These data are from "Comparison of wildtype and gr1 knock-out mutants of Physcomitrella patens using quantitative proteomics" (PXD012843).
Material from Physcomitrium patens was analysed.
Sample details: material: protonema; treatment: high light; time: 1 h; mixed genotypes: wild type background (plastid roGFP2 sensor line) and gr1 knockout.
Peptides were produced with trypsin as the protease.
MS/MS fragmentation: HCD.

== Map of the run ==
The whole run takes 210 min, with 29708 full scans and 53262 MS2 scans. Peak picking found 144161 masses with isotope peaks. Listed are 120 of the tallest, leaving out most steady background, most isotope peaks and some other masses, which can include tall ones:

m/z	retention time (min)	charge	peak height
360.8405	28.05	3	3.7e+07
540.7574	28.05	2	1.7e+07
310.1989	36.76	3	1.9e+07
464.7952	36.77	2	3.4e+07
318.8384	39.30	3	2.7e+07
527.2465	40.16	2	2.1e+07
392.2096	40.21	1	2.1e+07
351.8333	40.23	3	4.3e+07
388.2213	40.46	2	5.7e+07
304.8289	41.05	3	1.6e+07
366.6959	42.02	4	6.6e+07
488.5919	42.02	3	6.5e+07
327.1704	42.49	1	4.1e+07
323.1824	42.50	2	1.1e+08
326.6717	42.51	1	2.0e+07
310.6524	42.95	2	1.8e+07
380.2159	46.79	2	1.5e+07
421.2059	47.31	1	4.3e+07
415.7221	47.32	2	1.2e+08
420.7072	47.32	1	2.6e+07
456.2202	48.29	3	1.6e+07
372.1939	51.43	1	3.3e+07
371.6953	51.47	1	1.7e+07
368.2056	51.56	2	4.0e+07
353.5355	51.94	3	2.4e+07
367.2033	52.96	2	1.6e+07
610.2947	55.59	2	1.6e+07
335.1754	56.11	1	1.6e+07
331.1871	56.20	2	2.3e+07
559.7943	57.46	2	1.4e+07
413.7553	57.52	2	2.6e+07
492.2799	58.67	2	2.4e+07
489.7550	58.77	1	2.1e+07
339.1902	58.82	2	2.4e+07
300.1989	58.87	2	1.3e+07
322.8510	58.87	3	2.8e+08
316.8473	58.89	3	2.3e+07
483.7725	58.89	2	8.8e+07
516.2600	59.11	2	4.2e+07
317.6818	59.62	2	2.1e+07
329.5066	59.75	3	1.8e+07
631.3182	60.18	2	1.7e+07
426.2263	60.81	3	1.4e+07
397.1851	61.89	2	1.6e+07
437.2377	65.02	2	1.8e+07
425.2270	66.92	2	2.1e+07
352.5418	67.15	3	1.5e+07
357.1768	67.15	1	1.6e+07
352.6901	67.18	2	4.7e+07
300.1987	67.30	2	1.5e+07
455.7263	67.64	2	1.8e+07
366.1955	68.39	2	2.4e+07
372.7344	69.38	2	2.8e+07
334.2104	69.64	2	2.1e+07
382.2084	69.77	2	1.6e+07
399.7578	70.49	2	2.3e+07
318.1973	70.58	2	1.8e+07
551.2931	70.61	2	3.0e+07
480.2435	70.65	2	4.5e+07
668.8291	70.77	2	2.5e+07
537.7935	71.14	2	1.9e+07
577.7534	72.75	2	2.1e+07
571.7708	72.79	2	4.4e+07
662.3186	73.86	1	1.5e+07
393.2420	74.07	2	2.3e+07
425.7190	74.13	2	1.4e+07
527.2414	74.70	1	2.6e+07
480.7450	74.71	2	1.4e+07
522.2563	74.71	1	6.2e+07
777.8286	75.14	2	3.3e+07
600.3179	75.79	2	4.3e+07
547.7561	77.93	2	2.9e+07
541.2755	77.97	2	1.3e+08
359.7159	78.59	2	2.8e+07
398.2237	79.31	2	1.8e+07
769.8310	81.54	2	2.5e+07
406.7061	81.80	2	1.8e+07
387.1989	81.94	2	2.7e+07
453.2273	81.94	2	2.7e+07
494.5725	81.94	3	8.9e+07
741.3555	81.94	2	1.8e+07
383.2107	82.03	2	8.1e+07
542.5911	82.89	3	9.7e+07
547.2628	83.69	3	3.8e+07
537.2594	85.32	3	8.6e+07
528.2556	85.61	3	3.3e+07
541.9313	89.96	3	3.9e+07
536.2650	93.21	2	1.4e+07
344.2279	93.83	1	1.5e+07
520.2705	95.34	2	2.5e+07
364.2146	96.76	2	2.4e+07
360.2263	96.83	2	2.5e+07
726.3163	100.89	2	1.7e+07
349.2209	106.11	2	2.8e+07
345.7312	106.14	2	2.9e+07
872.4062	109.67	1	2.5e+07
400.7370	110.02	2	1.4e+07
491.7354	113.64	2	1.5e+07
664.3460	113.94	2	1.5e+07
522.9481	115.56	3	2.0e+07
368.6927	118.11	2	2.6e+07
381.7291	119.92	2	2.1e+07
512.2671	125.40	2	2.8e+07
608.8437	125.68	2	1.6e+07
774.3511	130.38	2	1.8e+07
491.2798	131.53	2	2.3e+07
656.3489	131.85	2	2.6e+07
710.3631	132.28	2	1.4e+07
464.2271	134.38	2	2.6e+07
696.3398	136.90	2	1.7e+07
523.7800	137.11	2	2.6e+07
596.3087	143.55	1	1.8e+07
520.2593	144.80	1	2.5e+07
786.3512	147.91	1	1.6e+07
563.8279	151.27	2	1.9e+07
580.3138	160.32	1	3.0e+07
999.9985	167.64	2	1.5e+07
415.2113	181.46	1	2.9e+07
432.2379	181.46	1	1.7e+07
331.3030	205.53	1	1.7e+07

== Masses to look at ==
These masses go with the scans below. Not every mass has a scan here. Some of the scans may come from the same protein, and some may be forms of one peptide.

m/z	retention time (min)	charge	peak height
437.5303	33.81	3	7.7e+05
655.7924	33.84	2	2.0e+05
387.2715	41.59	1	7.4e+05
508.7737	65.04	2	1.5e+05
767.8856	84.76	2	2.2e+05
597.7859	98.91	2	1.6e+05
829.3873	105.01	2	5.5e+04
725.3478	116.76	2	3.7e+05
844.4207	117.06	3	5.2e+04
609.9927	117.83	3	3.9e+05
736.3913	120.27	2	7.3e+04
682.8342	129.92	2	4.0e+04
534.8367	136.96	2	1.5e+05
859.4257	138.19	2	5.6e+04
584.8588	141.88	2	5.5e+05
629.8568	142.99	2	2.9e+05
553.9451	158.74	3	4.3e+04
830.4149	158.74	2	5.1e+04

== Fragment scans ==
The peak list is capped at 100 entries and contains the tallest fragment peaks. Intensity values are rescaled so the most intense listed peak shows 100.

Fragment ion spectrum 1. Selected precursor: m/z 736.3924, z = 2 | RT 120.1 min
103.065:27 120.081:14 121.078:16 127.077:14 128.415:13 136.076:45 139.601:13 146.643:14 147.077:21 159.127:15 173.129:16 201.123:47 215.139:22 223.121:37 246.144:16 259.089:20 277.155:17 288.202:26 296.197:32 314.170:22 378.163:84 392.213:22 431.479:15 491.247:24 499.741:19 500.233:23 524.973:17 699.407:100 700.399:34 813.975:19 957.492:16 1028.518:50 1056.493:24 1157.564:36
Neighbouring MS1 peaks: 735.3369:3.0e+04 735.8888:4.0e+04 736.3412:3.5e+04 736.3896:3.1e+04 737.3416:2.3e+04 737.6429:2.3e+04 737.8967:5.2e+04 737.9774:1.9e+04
Annotated peaks: 392.21 [y(4)], 699.41 [y(7)], 957.49 [y(9)], 1028.52 [y(10)], 1157.56 [y(11)], 201.12 [b(2)], 296.20 [b(3)-H2O], 173.13 [a(2)], 314.17 [LEA internal]
Assignment: ISLEAEEPPITSGK at M+1
Conf.: good

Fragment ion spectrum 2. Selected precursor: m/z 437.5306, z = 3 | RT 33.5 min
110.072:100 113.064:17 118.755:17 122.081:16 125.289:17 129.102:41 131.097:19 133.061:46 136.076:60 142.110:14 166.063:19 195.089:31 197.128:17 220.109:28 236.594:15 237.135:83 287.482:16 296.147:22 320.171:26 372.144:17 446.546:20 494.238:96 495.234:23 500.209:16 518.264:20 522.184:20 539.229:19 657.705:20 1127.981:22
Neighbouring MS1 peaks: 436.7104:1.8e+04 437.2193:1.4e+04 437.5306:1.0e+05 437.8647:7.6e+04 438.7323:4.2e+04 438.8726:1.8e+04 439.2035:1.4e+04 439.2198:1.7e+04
Annotated peaks: 133.06 [y(1)], 500.21 [y(4)], 237.14 [b(2)], 494.24 [b(5)], 296.15 [b(6)++], 539.23 [y(5)-H2O], 195.09 [GH internal], 110.07 [immonium H], 136.08 [immonium Y]
Assignment: VHAEGPYGHETN
Conf.: good

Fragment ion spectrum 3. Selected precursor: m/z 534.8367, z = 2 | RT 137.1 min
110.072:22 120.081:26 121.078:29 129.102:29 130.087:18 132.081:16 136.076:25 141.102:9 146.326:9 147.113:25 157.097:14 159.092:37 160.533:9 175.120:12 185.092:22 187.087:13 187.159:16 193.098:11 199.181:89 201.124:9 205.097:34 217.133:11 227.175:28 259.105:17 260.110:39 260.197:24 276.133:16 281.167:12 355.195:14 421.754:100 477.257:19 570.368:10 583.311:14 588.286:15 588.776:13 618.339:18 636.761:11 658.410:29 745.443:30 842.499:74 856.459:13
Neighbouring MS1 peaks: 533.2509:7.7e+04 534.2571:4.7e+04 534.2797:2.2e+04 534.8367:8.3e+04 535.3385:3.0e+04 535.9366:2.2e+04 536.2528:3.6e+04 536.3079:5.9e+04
Annotated peaks: 147.11 [y(1)], 260.20 [y(2)], 658.41 [y(6)], 745.44 [y(7)], 842.50 [y(8)], 421.75 [y(8)++], 227.18 [b(2)], 129.10 [y(1)-H2O], 130.09 [y(1)-NH3], 199.18 [a(2)], 157.10 [PS-CO internal], 185.09 [PS internal], 355.20 [LPSG internal], 583.31 [PSGLVE internal]
Assignment: ILPSGLVELK
Conf.: firm

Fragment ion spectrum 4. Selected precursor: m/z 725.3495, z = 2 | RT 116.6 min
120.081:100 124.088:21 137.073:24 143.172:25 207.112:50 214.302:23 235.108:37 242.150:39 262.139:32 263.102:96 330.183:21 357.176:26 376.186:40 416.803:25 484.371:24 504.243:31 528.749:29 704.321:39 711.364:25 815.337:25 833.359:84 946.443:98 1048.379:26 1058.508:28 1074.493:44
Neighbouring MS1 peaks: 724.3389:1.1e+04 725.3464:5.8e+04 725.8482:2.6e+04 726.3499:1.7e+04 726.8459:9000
Annotated peaks: 262.14 [y(2)], 704.32 [y(6)], 833.36 [y(7)], 946.44 [y(8)], 1074.49 [y(9)], 263.10 [b(2)], 376.19 [b(3)], 504.24 [b(4)], 815.34 [y(7)-H2O], 528.75 [y(9)-H2O++], 235.11 [a(2)], 242.15 [IQ internal], 357.18 [DIQ internal], 120.08 [immonium F]
Assignment: FDIQLEQENADK
Conf.: firm

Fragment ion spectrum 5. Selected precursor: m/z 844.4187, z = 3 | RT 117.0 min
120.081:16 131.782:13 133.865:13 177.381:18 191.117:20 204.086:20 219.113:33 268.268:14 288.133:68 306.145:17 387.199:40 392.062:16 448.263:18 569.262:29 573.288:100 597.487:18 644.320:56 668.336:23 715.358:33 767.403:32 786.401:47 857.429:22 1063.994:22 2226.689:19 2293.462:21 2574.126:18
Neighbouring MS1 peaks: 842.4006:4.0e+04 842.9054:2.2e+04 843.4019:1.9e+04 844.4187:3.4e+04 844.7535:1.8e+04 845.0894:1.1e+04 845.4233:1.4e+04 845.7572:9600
Annotated peaks: 573.29 [y(5)], 644.32 [y(6)], 715.36 [y(7)], 786.40 [y(8)], 857.43 [y(9)], 219.11 [b(2)], 306.15 [b(3)], 288.13 [b(3)-H2O], 387.20 [b(4)-H2O], 191.12 [a(2)], 120.08 [immonium F]
Assignment: FASVPSGGGGGVVVASGGGSSAAAAPAEEK
Conf.: tentative

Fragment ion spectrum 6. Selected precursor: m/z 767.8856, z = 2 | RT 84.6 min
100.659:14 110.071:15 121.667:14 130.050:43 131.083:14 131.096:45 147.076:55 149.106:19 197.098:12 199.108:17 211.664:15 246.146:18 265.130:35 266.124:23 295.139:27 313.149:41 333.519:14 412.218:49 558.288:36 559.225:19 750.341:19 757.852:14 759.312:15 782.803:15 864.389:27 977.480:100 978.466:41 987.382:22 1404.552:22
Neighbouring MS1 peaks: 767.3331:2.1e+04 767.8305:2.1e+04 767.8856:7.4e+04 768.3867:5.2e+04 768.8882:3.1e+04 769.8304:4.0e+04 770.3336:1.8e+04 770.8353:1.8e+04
Annotated peaks: 147.08 [y(1)], 246.15 [y(2)], 558.29 [y(5)], 266.12 [b(2)], 750.34 [b(6)], 864.39 [b(7)], 977.48 [b(8)], 130.05 [y(1)-NH3], 199.11 [PT internal], 295.14 [PTN-H2O internal], 313.15 [PTN internal], 412.22 [PTNV internal], 110.07 [immonium H]
Assignment: HQLQQDNLPTNVQ
Conf.: firm

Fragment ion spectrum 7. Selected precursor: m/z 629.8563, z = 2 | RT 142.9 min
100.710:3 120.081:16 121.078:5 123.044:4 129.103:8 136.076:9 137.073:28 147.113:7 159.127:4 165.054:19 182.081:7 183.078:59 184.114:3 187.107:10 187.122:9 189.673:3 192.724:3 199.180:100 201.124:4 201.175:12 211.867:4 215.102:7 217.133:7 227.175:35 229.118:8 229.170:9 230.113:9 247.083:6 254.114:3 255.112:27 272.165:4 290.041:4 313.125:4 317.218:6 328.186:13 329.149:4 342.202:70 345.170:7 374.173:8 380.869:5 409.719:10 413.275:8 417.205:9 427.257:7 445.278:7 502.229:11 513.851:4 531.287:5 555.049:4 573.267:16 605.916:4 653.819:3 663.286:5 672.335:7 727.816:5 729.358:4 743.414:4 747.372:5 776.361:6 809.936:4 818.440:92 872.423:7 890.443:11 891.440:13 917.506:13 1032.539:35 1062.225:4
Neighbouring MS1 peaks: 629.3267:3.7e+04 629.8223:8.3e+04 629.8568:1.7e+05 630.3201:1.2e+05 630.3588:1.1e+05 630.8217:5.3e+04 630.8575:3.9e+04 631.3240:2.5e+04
Annotated peaks: 147.11 [y(1)], 317.22 [y(3)], 445.28 [y(4)], 818.44 [y(7)], 917.51 [y(8)], 1032.54 [y(9)], 227.18 [b(2)], 342.20 [b(3)], 129.10 [y(1)-H2O], 199.18 [a(2)], 187.11 [DV-CO internal], 201.12 [ID-CO internal], 215.10 [DV internal], 229.12 [ID internal], 328.19 [IDV internal], 374.17 [PFE internal], 502.23 [PFEQ internal], 573.27 [PFEQA internal], 672.34 [PFEQAV internal], 120.08 [immonium F]
Assignment: LIDVPFEQAVK
Conf.: firm

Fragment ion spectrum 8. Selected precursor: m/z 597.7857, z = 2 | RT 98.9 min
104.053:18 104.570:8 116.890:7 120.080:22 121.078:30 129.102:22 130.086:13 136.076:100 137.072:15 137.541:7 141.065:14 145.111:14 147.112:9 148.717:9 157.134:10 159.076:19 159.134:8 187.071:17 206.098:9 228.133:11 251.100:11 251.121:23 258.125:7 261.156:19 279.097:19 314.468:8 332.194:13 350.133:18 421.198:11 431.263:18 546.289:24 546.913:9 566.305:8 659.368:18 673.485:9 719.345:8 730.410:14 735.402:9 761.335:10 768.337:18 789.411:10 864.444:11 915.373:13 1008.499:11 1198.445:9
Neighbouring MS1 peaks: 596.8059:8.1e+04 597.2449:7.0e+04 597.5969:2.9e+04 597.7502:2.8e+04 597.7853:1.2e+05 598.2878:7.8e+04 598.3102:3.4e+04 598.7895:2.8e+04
Annotated peaks: 147.11 [y(1)], 261.16 [y(2)], 332.19 [y(3)], 431.26 [y(4)], 546.29 [y(5)], 659.37 [y(6)], 730.41 [y(7)], 1008.50 [y(9)], 187.07 [b(2)], 350.13 [b(3)], 129.10 [y(1)-H2O], 130.09 [y(1)-NH3], 159.08 [a(2)], 279.10 [DY internal], 136.08 [immonium Y]
Assignment: ADYDALDVANK
Conf.: firm

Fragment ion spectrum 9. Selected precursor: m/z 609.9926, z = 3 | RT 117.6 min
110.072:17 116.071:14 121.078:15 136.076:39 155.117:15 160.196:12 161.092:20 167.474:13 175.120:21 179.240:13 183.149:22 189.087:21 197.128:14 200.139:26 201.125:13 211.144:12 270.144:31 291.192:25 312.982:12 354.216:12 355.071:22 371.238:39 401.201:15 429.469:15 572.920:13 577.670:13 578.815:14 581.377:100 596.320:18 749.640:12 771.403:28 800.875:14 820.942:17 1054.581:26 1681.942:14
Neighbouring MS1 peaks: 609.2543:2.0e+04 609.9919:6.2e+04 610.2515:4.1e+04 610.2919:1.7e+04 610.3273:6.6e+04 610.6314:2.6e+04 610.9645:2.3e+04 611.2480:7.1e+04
Annotated peaks: 175.12 [y(1)], 371.24 [y(3)], 581.38 [y(5)], 291.19 [y(5)++], 1054.58 [y(10)], 596.32 [y(11)++], 189.09 [b(2)], 354.22 [y(3)-NH3], 270.14 [b(3)-H2O], 161.09 [a(2)], 183.15 [PL-CO internal], 197.13 [VP internal], 201.13 [TV internal], 211.14 [PL internal], 110.07 [immonium H], 136.08 [immonium Y]
Assignment: TSVVSYHGESTVPLPVR
Conf.: good

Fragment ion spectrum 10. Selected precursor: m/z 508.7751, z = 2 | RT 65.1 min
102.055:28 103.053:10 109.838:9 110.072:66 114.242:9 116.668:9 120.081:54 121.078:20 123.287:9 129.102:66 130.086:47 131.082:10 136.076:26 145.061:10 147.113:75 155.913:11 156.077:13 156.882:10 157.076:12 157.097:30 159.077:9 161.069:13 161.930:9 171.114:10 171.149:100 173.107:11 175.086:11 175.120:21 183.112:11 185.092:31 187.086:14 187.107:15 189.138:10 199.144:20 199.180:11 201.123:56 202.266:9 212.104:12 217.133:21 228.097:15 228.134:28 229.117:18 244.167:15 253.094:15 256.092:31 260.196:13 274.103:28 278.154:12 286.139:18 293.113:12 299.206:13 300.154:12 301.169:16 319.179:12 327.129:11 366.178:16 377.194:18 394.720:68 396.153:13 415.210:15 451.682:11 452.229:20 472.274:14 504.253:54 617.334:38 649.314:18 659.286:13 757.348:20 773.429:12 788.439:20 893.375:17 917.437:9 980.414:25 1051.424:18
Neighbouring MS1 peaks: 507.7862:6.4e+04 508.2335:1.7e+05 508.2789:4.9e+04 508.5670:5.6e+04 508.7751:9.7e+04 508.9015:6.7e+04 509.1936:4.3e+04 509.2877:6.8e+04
Annotated peaks: 147.11 [y(1)], 260.20 [y(2)], 788.44 [y(6)], 394.72 [y(6)++], 452.23 [y(7)++], 229.12 [b(2)], 366.18 [b(3)], 757.35 [b(6)], 129.10 [y(1)-H2O], 130.09 [y(1)-NH3], 201.12 [a(2)], 102.06 [immonium E], 110.07 [immonium H], 136.08 [immonium Y]
Assignment: LDHYEVLK
Conf.: good

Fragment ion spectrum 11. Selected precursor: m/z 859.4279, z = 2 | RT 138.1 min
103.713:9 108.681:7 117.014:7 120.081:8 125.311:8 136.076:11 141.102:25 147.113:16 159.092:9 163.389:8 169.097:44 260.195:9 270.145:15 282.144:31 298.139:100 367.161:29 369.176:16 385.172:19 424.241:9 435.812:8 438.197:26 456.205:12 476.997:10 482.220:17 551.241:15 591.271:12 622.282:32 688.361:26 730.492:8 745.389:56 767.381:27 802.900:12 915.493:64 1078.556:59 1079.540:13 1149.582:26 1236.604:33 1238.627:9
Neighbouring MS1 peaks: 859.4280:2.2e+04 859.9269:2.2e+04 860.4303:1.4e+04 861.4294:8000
Annotated peaks: 147.11 [y(1)], 260.20 [y(2)], 688.36 [y(6)], 745.39 [y(7)], 915.49 [y(9)], 1078.56 [y(10)], 1149.58 [y(11)], 1236.60 [y(12)], 767.38 [y(15)++], 802.90 [y(16)++], 282.14 [b(3)], 482.22 [b(5)], 551.24 [b(6)-H2O], 622.28 [b(7)-H2O], 141.10 [AP-CO internal], 169.10 [AP internal], 298.14 [PAE internal], 369.18 [APAE internal], 385.17 [PAES internal], 456.21 [PAESA internal], 136.08 [immonium Y]
Assignment: (+42.01)-AAPAESAYGLGGNEQLK
Conf.: firm

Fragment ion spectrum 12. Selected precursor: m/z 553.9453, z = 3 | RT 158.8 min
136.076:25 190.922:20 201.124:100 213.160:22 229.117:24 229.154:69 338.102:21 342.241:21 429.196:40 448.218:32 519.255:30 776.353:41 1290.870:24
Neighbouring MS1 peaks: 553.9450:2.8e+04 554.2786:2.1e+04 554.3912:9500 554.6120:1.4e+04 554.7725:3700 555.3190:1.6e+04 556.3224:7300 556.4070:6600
Annotated peaks: 448.22 [y(4)], 519.26 [y(5)], 776.35 [y(8)], 229.12 [b(2)], 429.20 [b(4)], 201.12 [a(2)], 213.16 [VL internal]
Assignment: DIEAVLGSVGAEADSAR
Conf.: good

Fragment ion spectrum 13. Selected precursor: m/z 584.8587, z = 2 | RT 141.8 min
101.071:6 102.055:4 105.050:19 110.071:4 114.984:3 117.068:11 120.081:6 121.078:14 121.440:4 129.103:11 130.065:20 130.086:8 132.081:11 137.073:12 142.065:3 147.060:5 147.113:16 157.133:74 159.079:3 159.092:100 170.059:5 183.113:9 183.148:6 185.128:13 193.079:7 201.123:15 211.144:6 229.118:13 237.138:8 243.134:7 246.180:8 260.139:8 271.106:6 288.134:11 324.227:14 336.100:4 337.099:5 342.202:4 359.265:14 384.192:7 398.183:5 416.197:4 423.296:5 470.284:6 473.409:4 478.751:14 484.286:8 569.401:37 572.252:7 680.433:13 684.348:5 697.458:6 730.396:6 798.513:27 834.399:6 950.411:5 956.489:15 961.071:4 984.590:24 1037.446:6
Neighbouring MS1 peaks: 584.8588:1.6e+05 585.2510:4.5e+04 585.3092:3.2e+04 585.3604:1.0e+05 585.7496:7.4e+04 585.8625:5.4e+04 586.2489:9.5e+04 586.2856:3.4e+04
Annotated peaks: 147.11 [y(1)], 246.18 [y(2)], 359.27 [y(3)], 569.40 [y(5)], 697.46 [y(6)], 798.51 [y(7)], 984.59 [y(8)], 185.13 [b(2)], 129.10 [y(1)-H2O], 130.09 [y(1)-NH3], 680.43 [y(6)-NH3], 484.29 [y(8)-NH3++], 157.13 [a(2)], 183.15 [PI-CO internal], 211.14 [PI internal], 260.14 [WT-CO internal], 288.13 [WT internal], 324.23 [PIL internal], 423.30 [PILV internal], 101.07 [immonium Q], 159.09 [immonium W]
Assignment: AIWTQPILVK
Conf.: firm

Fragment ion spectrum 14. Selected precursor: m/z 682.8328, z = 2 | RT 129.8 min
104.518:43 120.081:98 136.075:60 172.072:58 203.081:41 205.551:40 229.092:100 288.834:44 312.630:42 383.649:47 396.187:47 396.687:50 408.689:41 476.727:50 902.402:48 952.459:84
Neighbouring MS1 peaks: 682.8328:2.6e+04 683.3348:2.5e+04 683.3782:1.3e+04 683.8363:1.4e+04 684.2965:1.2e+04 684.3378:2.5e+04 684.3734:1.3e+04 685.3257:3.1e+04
Annotated peaks: 952.46 [y(9)], 476.73 [y(9)++], 172.07 [b(2)], 229.09 [b(3)], 396.19 [b(5)-NH3], 120.08 [immonium F]
Assignment: NGGLAPGGFNFDAK
Conf.: tentative

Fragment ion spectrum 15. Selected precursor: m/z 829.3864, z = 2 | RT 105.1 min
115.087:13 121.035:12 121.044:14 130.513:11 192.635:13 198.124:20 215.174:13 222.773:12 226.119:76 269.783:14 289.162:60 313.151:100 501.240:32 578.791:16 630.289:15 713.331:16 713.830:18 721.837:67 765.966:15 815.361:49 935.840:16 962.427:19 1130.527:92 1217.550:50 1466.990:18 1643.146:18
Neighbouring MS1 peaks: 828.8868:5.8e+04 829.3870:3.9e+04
Annotated peaks: 289.16 [y(2)], 501.24 [y(4)], 630.29 [y(5)], 815.36 [y(8)], 962.43 [y(9)], 1130.53 [y(11)], 1217.55 [y(12)], 721.84 [y(14)++], 713.33 [y(14)-NH3++], 198.12 [PQ-CO internal], 226.12 [PQ internal], 313.15 [PQS internal], 713.83 [y(14)-NH3++ 13C]
Assignment: DVPQSPAFGGAEPDNR at M+1
Conf.: firm

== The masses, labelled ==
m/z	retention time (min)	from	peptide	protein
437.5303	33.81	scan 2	VHAEGPYGHETN	FAD-binding FR-type domain-containing protein (A0A2K1IAC8)
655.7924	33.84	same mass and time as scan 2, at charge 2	VHAEGPYGHETN	FAD-binding FR-type domain-containing protein (A0A2K1IAC8)
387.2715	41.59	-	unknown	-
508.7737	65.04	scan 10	LDHYEVLK	Large ribosomal subunit protein uL23 N-terminal domain-containing protein (A9S3T5)
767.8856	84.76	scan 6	HQLQQDNLPTNVQ	FAD-binding FR-type domain-containing protein (A0A2K1IAC8)
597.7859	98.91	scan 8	ADYDALDVANK	Large ribosomal subunit protein uL23 N-terminal domain-containing protein (A9S3T5)
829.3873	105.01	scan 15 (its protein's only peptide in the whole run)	DVPQSPAFGGAEPDNR at M+1	MI domain-containing protein (A0A2K1JIH5) (rests on one peptide)
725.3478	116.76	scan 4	FDIQLEQENADK	Acyl carrier protein (A0A2K1JJ67)
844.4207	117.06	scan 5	FASVPSGGGGGVVVASGGGSSAAAAPAEEK (uncertain)	a variant or close relative of Uncharacterized protein (A0A2K1L9W1), if the peptide is right
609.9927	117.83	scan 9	TSVVSYHGESTVPLPVR	FAD-binding FR-type domain-containing protein (A0A2K1IAC8)
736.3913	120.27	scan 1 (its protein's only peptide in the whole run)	ISLEAEEPPITSGK at M+1	Xylose isomerase (A0A7I4FSL7) (rests on one peptide)
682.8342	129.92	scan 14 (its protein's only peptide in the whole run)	NGGLAPGGFNFDAK (uncertain)	Xylose isomerase (A0A7I4FSL7), if the peptide is right (rests on one peptide)
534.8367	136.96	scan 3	ILPSGLVELK	FAD-binding FR-type domain-containing protein (A0A2K1IAC8)
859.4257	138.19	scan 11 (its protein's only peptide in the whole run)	(+42.01)-AAPAESAYGLGGNEQLK	Uncharacterized protein (A0A2K1IZ15) (rests on one peptide)
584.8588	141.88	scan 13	AIWTQPILVK	FAD-binding FR-type domain-containing protein (A0A2K1IAC8)
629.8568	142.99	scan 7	LIDVPFEQAVK	FAD-binding FR-type domain-containing protein (A0A2K1IAC8)
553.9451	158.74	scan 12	DIEAVLGSVGAEADSAR	Uncharacterized protein (A0A2K1L9W1)
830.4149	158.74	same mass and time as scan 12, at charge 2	DIEAVLGSVGAEADSAR	Uncharacterized protein (A0A2K1L9W1)

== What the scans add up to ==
- Scans 2, 3, 6, 7, 9 and 13: 6 peptides of FAD-binding FR-type domain-containing protein (LOC112278480, A0A2K1IAC8). These scans cover residues 35-51, 147-156, 239-249, 376-385, 465-476 and 507-519 of its 767 residues.
- Scans 8 and 10: 2 peptides of Large ribosomal subunit protein uL23 N-terminal domain-containing protein (LOC112290056, A9S3T5). These scans cover residues 71-78 and 142-152 of its 156 residues.